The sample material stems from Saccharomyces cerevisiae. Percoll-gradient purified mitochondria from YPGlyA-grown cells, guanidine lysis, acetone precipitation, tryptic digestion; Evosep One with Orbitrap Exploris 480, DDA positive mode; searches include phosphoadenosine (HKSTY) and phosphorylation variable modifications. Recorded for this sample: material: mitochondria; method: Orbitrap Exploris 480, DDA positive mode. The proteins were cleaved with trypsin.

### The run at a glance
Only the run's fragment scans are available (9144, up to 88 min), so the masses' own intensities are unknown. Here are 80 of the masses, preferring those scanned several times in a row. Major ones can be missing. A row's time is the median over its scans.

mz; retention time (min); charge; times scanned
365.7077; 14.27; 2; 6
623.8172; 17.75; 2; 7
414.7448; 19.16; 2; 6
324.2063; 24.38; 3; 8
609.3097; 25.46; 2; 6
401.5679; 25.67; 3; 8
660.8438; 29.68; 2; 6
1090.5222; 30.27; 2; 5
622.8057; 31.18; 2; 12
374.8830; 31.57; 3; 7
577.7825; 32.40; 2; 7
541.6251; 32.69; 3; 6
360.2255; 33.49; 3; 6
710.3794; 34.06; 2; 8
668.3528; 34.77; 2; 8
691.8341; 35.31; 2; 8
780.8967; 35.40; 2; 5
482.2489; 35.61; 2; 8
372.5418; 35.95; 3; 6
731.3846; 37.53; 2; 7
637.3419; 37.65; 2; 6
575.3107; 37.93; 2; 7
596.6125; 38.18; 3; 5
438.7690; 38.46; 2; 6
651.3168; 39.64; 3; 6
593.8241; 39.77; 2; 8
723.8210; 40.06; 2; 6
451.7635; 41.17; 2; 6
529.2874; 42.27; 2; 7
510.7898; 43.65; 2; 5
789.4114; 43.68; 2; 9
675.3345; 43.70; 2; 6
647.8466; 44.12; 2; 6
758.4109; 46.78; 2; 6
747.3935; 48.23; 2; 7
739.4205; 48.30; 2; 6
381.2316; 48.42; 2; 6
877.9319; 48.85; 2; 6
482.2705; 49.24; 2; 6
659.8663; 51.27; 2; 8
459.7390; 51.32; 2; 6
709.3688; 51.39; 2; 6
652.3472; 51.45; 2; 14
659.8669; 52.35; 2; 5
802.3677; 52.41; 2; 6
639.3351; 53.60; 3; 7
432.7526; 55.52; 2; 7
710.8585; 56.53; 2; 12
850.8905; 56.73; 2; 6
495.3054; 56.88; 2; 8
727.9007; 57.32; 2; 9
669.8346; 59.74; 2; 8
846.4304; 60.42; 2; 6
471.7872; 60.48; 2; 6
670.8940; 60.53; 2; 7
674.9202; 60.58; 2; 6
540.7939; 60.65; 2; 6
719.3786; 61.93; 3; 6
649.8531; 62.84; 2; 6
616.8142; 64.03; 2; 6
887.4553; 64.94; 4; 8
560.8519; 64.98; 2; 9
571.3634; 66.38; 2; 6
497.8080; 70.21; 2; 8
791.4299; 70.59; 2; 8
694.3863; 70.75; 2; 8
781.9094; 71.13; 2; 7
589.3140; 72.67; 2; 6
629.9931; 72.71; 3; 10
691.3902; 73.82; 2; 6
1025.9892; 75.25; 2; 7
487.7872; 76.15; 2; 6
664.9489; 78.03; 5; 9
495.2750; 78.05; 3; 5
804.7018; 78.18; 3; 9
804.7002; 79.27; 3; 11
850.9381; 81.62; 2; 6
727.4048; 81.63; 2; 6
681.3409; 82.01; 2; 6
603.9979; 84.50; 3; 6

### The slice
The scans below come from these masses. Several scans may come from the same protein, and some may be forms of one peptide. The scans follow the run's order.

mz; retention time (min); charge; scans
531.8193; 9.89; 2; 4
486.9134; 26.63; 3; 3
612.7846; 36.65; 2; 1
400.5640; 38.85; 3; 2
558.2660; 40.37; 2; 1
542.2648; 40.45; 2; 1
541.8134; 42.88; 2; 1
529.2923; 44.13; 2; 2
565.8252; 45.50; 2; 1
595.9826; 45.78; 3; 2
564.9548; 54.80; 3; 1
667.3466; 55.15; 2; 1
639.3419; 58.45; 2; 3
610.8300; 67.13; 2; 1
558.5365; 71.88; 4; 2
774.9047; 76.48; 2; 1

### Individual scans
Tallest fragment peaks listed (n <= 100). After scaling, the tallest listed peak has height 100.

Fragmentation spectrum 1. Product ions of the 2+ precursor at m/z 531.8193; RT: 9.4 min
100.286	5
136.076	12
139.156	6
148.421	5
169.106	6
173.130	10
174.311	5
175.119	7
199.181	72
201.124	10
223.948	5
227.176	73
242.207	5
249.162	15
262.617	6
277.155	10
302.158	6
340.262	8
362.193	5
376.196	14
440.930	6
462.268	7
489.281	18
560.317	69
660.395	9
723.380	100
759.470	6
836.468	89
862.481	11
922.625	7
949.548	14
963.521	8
Interpretation: no peptide assigned

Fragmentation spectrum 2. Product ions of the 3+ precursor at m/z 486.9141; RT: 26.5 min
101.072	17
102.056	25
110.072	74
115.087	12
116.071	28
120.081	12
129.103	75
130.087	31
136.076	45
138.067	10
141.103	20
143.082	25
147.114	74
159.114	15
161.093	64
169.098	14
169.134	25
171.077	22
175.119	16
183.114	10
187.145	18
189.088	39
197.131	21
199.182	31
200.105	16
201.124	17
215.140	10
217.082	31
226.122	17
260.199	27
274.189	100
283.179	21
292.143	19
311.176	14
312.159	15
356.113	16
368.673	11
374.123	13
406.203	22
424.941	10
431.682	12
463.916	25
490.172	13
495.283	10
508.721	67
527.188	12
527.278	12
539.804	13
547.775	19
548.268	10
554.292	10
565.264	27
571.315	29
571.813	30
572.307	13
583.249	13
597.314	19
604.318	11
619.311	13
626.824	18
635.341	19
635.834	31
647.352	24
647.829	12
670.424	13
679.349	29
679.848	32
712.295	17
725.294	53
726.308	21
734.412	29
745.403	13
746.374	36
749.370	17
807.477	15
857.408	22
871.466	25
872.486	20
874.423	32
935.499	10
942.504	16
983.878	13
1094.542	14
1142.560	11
Interpretation: TSEAQAHVDIM(ox)LK
Estimated confidence: 0.99
Alternatives: n/a
From: Serine--tRNA ligase, mitochondrial (DIA4, P38705)
Fragment annotation: 101.072 immonium Q, 102.056 immonium E, 110.072 immonium H, 129.103 y1-H2O, 130.087 y1-NH3, 147.114 y1, 161.093 a2, 171.077 b2-H2O, 189.088 b2, 260.199 y2, 527.278 y9-NH3(2+), 571.315 y10(2+), 571.813 y10(2+) M+1, 626.824 y11-H2O(2+), 635.341 y5, 635.834 y11(2+), 647.352 y12-CH4SO(2+), 679.349 y12(2+), 679.848 y12(2+) M+1, 734.412 y6, 807.477 y7-CH4SO, 871.466 y7, 942.504 y8

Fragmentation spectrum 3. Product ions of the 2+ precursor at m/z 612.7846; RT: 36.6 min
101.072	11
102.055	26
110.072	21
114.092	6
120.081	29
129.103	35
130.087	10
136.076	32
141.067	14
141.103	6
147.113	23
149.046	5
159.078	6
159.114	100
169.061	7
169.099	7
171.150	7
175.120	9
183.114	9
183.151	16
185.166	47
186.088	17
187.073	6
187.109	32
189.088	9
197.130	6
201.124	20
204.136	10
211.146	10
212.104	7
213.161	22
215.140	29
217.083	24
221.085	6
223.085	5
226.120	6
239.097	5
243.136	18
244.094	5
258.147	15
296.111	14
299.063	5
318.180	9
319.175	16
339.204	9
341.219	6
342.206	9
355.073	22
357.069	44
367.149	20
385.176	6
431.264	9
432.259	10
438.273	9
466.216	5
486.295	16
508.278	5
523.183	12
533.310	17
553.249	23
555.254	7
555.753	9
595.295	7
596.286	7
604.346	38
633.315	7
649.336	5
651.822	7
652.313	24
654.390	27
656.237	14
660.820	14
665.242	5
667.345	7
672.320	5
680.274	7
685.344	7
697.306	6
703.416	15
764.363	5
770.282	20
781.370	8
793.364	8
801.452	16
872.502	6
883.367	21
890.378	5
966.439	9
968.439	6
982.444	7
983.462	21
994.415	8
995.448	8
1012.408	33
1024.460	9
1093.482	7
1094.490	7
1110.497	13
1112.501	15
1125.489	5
Interpretation: VLELNSGEC(mmts)SK
Estimated confidence: 0.99
Alternatives: n/a
From: Serine--tRNA ligase, mitochondrial (DIA4, P38705)
Fragment annotation: 102.055 immonium E, 129.103 y1-H2O, 130.087 y1-NH3, 147.113 y1, 185.166 a2, 213.161 b2, 342.206 b3, 656.237 y6, 770.282 y7, 883.367 y8, 994.415 y9-H2O, 1012.408 y9, 1125.489 y10

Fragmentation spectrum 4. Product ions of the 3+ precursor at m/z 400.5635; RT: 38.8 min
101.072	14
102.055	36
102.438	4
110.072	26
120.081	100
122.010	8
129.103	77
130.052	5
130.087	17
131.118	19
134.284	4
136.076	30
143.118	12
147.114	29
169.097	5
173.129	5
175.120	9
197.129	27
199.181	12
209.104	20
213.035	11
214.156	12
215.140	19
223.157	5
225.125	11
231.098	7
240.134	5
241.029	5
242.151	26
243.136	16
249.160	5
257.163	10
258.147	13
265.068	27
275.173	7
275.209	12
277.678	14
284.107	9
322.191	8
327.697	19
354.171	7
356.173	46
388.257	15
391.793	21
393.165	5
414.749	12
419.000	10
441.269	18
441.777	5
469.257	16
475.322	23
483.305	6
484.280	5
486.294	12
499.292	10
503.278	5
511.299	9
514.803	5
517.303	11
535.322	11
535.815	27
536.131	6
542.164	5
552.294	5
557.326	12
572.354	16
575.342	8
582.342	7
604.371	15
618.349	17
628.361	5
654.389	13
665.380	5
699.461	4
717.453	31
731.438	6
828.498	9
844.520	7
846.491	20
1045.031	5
Interpretation: FAHILTELQK
Estimated confidence: 0.99
Alternatives: n/a
From: Protein SEY1 (SEY1, Q99287)
Fragment annotation: 101.072 immonium Q, 102.055 immonium E, 110.072 immonium H, 120.081 immonium F, 129.103 y1-H2O, 130.087 y1-NH3, 147.114 y1, 257.163 y2-H2O, 258.147 y2-NH3, 275.173 y2, 322.191 int(AHI), 356.173 b3, 388.257 y3, 469.257 b4, 499.292 y4-H2O, 517.303 y4, 582.342 b5, 618.349 y5, 665.380 b6-H2O, 731.438 y6, 844.520 y7

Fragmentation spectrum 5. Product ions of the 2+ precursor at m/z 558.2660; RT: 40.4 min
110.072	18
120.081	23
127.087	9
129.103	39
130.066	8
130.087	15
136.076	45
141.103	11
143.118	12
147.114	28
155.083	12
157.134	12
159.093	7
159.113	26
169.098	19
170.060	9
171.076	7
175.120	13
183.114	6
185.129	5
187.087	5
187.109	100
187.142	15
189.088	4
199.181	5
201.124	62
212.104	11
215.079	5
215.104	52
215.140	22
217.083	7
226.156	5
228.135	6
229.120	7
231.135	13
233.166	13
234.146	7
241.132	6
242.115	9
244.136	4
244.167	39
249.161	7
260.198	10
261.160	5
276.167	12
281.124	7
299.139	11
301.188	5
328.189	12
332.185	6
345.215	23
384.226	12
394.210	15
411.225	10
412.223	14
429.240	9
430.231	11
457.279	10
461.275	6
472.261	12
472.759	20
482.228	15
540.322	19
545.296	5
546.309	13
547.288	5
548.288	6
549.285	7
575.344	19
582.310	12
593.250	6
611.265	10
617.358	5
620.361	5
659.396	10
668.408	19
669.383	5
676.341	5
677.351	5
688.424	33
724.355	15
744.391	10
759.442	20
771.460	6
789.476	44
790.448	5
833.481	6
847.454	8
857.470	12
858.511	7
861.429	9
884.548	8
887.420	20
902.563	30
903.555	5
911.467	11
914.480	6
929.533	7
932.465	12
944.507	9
Interpretation: DIYLEYGDK
Estimated confidence: 0.99
Alternatives: n/a
From: Peroxisomal ATPase PEX6 (PEX6, P33760)
Fragment annotation: 129.103 y1-H2O, 130.087 y1-NH3, 136.076 immonium Y, 147.114 y1, 201.124 a2, 229.120 b2, 482.228 y4, 611.265 y5, 724.355 y6, 887.420 y7

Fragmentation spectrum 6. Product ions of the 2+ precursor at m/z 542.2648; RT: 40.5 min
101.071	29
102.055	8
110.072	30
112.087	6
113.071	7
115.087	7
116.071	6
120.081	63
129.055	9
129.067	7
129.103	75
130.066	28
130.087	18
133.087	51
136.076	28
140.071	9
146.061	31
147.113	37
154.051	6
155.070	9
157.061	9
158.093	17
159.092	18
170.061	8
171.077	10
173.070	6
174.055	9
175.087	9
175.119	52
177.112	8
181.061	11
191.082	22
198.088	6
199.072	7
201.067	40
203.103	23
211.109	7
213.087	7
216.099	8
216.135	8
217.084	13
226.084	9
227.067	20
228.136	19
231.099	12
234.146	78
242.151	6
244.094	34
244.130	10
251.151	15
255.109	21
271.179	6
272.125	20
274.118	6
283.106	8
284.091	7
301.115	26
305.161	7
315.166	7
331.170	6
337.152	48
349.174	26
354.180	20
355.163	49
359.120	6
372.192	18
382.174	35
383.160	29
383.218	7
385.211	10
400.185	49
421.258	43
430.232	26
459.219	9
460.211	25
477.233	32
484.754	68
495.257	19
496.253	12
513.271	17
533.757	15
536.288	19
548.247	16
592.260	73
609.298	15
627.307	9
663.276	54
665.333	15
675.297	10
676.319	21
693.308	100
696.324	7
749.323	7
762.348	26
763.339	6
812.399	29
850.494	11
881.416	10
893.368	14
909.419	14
Interpretation: DRFEDVFR
Estimated confidence: 0.99
Alternatives: n/a
From: Protein SEY1 (SEY1, Q99287)
Fragment annotation: 102.055 immonium E, 112.087 immonium R-NH3, 120.081 immonium F, 158.093 y1-NH3, 175.119 y1, 255.109 b2-NH3, 305.161 y2-NH3, 421.258 y3, 484.754 y7(2+), 533.757 precursor-NH3(2+), 536.288 y4, 548.247 b4, 663.276 b5, 665.333 y5, 762.348 b6, 812.399 y6, 881.416 a7, 909.419 b7

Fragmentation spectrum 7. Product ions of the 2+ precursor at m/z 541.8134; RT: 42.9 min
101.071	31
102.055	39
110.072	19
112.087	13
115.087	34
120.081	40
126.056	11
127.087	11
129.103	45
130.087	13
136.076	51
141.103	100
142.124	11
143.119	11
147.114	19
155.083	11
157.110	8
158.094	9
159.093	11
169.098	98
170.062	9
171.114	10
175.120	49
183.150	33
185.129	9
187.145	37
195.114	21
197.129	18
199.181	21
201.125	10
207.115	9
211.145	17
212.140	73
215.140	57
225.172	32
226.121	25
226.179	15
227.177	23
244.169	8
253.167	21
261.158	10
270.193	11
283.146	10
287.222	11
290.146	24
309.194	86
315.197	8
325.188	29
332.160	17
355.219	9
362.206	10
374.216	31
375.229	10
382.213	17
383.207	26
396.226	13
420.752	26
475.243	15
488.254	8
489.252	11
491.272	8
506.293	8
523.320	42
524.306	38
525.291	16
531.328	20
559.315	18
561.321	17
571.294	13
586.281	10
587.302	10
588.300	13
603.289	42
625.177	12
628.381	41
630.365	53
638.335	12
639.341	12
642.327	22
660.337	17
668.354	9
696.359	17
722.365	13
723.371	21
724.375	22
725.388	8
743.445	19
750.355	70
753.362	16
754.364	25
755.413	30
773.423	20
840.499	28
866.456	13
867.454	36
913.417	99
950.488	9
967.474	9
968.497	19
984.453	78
Interpretation: EIPLAGLGANK
Estimated confidence: 0.85
Alternatives: n/a
From: Serine--tRNA ligase, mitochondrial (DIA4, P38705)
Fragment annotation: 102.055 a1, 129.103 y1-H2O, 130.087 y1-NH3, 147.114 y1, 215.140 a2, 261.158 y2, 420.752 y9(2+), 506.293 b5-H2O, 524.306 b5, 559.315 y6, 630.365 y7, 743.445 y8, 840.499 y9

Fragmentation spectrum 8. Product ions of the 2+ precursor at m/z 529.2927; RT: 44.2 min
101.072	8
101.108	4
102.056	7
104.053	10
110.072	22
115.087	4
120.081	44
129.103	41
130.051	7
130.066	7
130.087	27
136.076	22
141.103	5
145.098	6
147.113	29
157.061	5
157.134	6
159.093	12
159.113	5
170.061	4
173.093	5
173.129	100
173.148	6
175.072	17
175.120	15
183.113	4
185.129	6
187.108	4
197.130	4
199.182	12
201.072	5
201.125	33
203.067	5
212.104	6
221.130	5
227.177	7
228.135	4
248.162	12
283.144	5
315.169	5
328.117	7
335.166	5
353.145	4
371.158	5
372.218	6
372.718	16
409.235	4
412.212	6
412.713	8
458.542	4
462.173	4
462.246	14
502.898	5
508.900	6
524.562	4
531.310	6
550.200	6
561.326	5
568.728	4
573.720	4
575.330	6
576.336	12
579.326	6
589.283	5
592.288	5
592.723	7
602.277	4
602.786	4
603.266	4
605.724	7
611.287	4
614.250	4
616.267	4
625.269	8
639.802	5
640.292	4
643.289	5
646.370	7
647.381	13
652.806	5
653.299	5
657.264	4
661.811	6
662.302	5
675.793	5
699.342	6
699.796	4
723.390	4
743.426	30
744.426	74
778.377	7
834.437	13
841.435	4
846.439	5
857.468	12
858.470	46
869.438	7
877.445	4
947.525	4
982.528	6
Interpretation: SINPAIWTR
Estimated confidence: 0.99
Alternatives: n/a
From: Leucine--tRNA ligase, mitochondrial (NAM2, P11325)
Fragment annotation: 159.093 immonium W, 173.129 a2, 175.120 y1, 183.113 b2-H2O, 201.125 b2, 283.144 int(NPA), 315.169 b3, 372.218 y6(2+), 462.246 y3, 575.330 y4, 579.326 b6-NH3, 646.370 y5, 743.426 y6, 857.468 y7

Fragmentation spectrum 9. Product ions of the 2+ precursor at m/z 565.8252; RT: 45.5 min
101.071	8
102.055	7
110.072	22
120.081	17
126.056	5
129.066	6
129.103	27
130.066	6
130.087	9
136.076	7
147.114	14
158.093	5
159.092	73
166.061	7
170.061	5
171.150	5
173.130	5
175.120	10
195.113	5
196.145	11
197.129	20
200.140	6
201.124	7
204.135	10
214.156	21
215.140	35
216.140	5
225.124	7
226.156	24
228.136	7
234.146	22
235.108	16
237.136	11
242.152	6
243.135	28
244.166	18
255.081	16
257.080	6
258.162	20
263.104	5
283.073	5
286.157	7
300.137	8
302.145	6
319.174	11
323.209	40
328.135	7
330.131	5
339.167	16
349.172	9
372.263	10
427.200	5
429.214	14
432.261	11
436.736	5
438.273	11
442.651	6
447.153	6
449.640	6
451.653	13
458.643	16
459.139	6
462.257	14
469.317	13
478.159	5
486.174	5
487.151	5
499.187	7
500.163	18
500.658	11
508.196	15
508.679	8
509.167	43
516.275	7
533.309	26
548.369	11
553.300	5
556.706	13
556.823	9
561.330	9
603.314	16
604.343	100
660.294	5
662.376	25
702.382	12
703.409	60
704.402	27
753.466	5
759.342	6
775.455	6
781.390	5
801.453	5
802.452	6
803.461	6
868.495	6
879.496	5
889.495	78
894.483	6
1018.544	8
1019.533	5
Interpretation: QINITVLDSK
Estimated confidence: 0.99
Alternatives: n/a
From: Protein SEY1 (SEY1, Q99287)
Fragment annotation: 101.071 a1, 129.103 y1-H2O, 130.087 y1-NH3, 147.114 y1, 214.156 a2, 225.124 b2-NH3, 234.146 y2, 242.152 b2, 339.167 b3-NH3, 349.172 y3, 462.257 y4, 553.300 b5-NH3, 556.823 precursor-H2O(2+), 561.330 y5, 662.376 y6, 775.455 y7, 879.496 b8-H2O, 889.495 y8

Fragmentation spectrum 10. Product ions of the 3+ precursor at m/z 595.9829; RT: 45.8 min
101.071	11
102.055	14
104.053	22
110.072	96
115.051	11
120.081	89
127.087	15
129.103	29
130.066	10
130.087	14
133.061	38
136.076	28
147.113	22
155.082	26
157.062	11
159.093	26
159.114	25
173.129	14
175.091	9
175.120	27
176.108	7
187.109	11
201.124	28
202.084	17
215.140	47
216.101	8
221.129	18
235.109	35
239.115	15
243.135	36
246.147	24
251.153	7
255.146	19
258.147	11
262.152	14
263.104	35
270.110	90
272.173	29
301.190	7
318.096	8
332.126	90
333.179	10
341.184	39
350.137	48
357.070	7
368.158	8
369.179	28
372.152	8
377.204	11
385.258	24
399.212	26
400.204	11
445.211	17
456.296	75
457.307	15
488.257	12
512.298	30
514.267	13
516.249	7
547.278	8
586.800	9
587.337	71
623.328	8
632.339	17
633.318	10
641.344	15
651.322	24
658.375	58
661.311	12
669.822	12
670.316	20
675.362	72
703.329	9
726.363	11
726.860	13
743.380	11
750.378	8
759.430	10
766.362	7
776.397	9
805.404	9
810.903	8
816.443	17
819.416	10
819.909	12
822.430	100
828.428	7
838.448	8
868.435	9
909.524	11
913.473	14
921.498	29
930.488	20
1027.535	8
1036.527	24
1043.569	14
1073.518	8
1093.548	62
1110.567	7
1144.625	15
Interpretation: LEYVHTLNGTAMAIPR
Estimated confidence: 0.99
Alternatives: n/a
From: Serine--tRNA ligase, mitochondrial (DIA4, P38705)
Fragment annotation: 102.055 immonium E, 104.053 immonium M, 110.072 immonium H, 136.076 immonium Y, 175.120 y1, 215.140 a2, 243.135 b2, 255.146 y2-NH3, 272.173 y2, 385.258 y3, 456.296 y4, 514.267 b9(2+), 587.337 y5, 632.339 y12-H2O(2+), 641.344 y12(2+), 658.375 y6, 743.380 b6, 816.443 y8, 838.448 b7-H2O, 930.488 y9, 1027.535 b9, 1043.569 y10, 1110.567 b10-H2O, 1144.625 y11

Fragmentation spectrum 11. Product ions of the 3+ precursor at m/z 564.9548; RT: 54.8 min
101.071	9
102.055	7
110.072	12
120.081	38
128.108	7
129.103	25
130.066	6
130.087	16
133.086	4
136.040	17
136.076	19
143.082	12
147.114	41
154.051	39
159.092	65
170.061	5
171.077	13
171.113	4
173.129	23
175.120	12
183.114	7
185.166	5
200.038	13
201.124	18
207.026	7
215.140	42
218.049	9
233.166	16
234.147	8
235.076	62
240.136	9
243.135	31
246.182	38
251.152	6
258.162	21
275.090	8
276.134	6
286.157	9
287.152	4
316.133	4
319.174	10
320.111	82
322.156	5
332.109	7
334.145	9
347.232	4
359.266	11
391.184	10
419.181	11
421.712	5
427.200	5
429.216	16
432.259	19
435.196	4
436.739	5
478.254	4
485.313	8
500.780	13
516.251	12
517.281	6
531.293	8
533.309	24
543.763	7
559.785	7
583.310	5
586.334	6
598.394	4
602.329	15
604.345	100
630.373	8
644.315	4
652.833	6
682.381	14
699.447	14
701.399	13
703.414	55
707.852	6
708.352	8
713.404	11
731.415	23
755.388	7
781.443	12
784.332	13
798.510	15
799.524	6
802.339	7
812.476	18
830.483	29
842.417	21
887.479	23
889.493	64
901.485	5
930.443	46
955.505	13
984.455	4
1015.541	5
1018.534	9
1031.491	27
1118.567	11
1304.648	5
Interpretation: IFQWYLSSHELNR
Estimated confidence: 0.99
Alternatives: n/a
From: Peroxisomal ATPase PEX6 (PEX6, P33760)
Fragment annotation: 101.071 immonium Q, 102.055 immonium E, 110.072 immonium H, 120.081 immonium F, 136.076 immonium Y, 159.092 immonium W, 175.120 y1, 233.166 a2, 421.712 y7(2+), 478.254 y8(2+), 531.293 y4, 559.785 y9(2+), 644.315 y10-NH3(2+), 652.833 y10(2+), 707.852 y11-H2O(2+), 708.352 y11-H2O(2+) M+1, 755.388 y6, 842.417 y7, 955.505 y8, 1118.567 y9, 1304.648 y10

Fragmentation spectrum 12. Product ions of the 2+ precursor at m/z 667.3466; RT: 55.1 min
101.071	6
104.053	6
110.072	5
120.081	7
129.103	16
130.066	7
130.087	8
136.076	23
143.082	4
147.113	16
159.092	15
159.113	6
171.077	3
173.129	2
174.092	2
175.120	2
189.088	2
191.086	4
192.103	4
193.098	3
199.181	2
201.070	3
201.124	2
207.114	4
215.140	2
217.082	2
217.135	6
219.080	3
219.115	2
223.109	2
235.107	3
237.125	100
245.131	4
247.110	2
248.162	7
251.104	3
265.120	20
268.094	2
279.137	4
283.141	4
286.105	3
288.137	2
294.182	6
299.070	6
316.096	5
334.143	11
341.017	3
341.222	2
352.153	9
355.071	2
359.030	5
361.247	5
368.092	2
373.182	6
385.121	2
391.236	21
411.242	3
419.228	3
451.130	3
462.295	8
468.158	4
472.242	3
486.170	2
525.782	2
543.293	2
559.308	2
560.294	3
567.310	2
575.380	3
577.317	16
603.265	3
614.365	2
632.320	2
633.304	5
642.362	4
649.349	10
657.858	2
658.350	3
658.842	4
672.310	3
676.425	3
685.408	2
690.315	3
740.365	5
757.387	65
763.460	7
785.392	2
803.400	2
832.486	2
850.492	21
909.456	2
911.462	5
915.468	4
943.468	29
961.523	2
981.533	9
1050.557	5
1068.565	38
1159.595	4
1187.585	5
Interpretation: RTDIGVDWPFK
Estimated confidence: 0.99
Alternatives: n/a
From: Vacuolar transporter chaperone complex subunit 4 (VTC4, P47075)
Fragment annotation: 120.081 immonium F, 129.103 y1-H2O, 130.087 y1-NH3, 147.113 y1, 159.092 immonium W, 294.182 y2, 373.182 b3, 391.236 y3, 472.242 b8(2+), 543.293 b5, 559.308 y4-H2O, 560.294 y4-NH3, 577.317 y4, 614.365 a6, 642.362 b6, 658.350 precursor-H2O(2+), 658.842 precursor-NH3(2+), 740.365 b7-NH3, 757.387 b7, 915.468 a8, 943.468 b8, 961.523 y8, 1159.595 y10-H2O, 1187.585 b10

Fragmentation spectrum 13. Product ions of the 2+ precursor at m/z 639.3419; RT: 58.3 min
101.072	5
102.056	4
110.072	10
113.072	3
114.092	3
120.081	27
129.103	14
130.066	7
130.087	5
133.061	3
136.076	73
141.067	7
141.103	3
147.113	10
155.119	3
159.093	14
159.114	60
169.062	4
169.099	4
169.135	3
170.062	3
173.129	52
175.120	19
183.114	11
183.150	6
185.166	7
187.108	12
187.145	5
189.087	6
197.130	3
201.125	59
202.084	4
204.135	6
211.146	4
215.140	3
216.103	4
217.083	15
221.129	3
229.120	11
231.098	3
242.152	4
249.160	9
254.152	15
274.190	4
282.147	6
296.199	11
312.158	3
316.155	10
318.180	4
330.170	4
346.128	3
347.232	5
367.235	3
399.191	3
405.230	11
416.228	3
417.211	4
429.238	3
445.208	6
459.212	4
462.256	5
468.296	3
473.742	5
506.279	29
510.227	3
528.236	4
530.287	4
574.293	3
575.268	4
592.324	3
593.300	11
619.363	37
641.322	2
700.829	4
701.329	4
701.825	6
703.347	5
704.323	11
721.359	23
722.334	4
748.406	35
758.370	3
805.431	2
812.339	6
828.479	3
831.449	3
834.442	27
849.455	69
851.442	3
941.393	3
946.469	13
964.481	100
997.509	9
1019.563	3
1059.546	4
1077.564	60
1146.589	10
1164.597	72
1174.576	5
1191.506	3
Interpretation: ISLDTELTMVR
Estimated confidence: 0.99
Alternatives: n/a
From: Vacuolar transporter chaperone complex subunit 4 (VTC4, P47075)
Fragment annotation: 102.056 immonium E, 173.129 a2, 175.120 y1, 183.114 b2-H2O, 187.145 int(LT-CO), 189.087 int(DT-CO), 197.130 int(LT-H2O), 201.125 b2, 215.140 int(LT), 217.083 int(DT), 229.120 int(LD), 231.098 int(TE), 274.190 y2, 296.199 b3-H2O, 312.158 int(LDT-H2O), 330.170 int(LDT), 346.128 int(DTE), 405.230 y3, 416.228 y7-H2O(2+), 429.238 b4, 459.212 int(LDTE), 473.742 y8-H2O(2+), 506.279 y4, 530.287 b5, 574.293 y10-NH3(2+), 619.363 y5, 641.322 b6-H2O, 748.406 y6, 831.449 y7-H2O, 849.455 y7, 946.469 y8-H2O, 964.481 y8, 1077.564 y9, 1146.589 y10-H2O, 1164.597 y10

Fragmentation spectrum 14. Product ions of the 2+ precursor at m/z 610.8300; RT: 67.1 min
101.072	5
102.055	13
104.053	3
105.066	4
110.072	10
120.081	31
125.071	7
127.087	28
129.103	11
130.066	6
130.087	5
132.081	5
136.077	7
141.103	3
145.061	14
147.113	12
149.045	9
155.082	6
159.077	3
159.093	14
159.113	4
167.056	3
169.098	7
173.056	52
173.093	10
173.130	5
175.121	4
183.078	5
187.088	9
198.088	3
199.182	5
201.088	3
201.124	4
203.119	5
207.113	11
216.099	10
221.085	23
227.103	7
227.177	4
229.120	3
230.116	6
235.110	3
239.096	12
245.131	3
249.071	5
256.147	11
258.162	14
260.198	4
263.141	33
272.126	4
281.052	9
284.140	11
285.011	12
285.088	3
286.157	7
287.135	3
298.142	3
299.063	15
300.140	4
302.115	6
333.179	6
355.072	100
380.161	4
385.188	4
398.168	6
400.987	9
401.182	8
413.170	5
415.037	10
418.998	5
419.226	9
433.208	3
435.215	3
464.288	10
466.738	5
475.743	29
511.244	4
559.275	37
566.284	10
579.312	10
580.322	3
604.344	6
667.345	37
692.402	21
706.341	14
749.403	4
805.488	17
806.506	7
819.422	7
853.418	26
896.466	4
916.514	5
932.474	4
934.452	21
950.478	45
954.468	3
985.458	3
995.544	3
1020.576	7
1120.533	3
Interpretation: EASQLLDGFLK
Estimated confidence: 0.99
Alternatives: n/a
From: CDP-diacylglycerol--glycerol-3-phosphate 3-phosphatidyltransferase (PGS1, P25578)
Fragment annotation: 101.072 immonium Q, 102.055 a1, 120.081 immonium F, 129.103 y1-H2O, 130.087 y1-NH3, 147.113 y1, 173.093 a2, 183.078 b2-H2O, 201.088 b2, 260.198 y2, 398.168 b4-H2O, 464.288 y4, 579.312 y5, 692.402 y6, 805.488 y7, 916.514 y8-NH3, 1020.576 y9

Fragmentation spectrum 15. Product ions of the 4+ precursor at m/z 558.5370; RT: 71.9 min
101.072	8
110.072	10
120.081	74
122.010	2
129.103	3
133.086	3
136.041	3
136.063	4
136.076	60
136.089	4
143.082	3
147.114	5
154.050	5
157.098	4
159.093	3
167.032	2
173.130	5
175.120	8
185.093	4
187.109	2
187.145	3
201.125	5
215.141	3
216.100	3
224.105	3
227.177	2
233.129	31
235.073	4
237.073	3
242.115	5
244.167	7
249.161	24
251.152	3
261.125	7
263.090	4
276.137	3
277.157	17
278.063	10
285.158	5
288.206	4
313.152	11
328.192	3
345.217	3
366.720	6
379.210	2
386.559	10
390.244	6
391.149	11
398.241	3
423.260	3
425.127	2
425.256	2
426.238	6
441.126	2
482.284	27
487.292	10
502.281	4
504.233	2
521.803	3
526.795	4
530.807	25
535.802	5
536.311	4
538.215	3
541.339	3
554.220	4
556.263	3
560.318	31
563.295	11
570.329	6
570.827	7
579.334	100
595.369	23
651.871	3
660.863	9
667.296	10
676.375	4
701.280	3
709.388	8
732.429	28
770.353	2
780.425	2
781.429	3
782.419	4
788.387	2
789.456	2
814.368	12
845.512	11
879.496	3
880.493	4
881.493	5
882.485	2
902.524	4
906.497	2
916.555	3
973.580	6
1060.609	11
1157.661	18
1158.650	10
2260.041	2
Interpretation: YILC(mmts)QFPYPSGALHIGHLR
Estimated confidence: 0.99
Alternatives: n/a
From: Leucine--tRNA ligase, mitochondrial (NAM2, P11325)
Fragment annotation: 101.072 immonium Q, 110.072 immonium H, 120.081 immonium F, 136.076 immonium Y, 136.089 y2-NH3(2+), 157.098 int(PS-CO), 175.120 y1, 185.093 int(PS), 216.100 int(SGA), 224.105 int(PSG-H2O), 227.177 int(IL), 233.129 y4-NH3(2+), 242.115 int(PSG), 249.161 a2, 251.152 int(LH), 261.125 int(PY), 263.090 int(LC(mmts)), 276.137 int(QF), 277.157 b2, 278.063 int(C(mmts)Q), 288.206 y2, 313.152 int(PSGA), 366.720 y6(2+), 379.210 int(GALH), 386.559 y11(3+), 390.244 b3, 391.149 int(LC(mmts)Q), 423.260 y7(2+), 425.256 y3, 426.238 int(PSGAL), 482.284 y4, 487.292 y9(2+), 504.233 int(ILC(mmts)Q), 521.803 y10-H2O(2+), 530.807 y10(2+), 538.215 int(LC(mmts)QF), 563.295 int(PSGALH), 570.329 y11-H2O(2+), 570.827 y11-NH3(2+), 579.334 y11(2+), 595.369 y5, 651.871 y12-H2O(2+), 660.863 y12(2+), 667.296 b5, 709.388 y13(2+), 732.429 y6, 814.368 b6, 845.512 y7, 916.555 y8, 973.580 y9, 1060.609 y10, 1157.661 y11

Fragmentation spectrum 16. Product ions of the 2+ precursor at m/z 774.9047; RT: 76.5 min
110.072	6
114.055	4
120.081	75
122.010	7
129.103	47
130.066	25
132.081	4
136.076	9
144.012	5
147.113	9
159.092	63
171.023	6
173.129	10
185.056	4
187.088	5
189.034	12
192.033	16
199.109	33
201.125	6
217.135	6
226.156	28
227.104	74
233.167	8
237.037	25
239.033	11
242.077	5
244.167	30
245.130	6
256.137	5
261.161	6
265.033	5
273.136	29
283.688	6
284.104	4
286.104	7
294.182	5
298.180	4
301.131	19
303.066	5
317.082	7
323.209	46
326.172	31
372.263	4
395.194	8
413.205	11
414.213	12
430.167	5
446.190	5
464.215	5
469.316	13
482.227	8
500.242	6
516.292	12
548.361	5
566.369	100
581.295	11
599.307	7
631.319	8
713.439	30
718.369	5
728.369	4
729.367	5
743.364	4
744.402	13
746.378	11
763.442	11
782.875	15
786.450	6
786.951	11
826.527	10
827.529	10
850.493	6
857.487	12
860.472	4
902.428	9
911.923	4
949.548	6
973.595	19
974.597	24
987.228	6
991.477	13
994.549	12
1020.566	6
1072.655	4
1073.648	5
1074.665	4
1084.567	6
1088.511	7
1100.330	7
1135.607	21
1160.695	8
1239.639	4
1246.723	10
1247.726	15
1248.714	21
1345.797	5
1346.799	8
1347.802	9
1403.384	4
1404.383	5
Interpretation: NWIGESVGAELVFK
Estimated confidence: 0.90
Alternatives: n/a
From: Leucine--tRNA ligase, mitochondrial (NAM2, P11325)
Fragment annotation: 120.081 immonium F, 129.103 y1-H2O, 147.113 y1, 159.092 immonium W, 273.136 a2, 284.104 b2-NH3, 294.182 y2, 301.131 b2, 414.213 b3, 763.442 y7, 949.548 y9, 1135.607 y11

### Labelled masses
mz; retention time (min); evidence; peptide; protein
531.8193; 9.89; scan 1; not assigned; -
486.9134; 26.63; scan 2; TSEAQAHVDIM(ox)LK; DIA4
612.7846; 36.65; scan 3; VLELNSGEC(mmts)SK; DIA4
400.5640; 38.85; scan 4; FAHILTELQK; SEY1
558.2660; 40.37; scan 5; DIYLEYGDK; PEX6
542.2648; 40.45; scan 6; DRFEDVFR; SEY1
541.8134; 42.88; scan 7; EIPLAGLGANK; DIA4
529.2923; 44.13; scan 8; SINPAIWTR; NAM2
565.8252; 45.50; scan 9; QINITVLDSK; SEY1
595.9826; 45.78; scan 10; LEYVHTLNGTAMAIPR; DIA4
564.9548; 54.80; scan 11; IFQWYLSSHELNR; PEX6
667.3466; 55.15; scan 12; RTDIGVDWPFK; VTC4
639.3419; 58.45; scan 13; ISLDTELTMVR; VTC4
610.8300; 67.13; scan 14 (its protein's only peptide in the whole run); EASQLLDGFLK; PGS1 (rests on one peptide)
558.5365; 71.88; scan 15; YILC(mmts)QFPYPSGALHIGHLR; NAM2
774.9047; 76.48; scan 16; NWIGESVGAELVFK; NAM2

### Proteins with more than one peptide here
- Scans 2, 3, 7 and 10: 4 peptides of Serine--tRNA ligase, mitochondrial (DIA4, P38705). These scans cover residues 152-164, 253-274 and 398-413 of its 446 residues.
- Scans 4, 6 and 9: 3 peptides of Protein SEY1 (SEY1, Q99287). These scans cover residues 562-569, 644-653 and 663-672 of its 776 residues.
- Scans 5 and 11: 2 peptides of Peroxisomal ATPase PEX6 (PEX6, P33760). These scans cover residues 21-29 and 627-639 of its 1030 residues.
- Scans 8, 15 and 16: 3 peptides of Leucine--tRNA ligase, mitochondrial (NAM2, P11325). These scans cover residues 50-68, 108-116 and 237-250 of its 894 residues.
- Scans 12 and 13: 2 peptides of Vacuolar transporter chaperone complex subunit 4 (VTC4, P47075). These scans cover residues 374-384 and 400-410 of its 721 residues.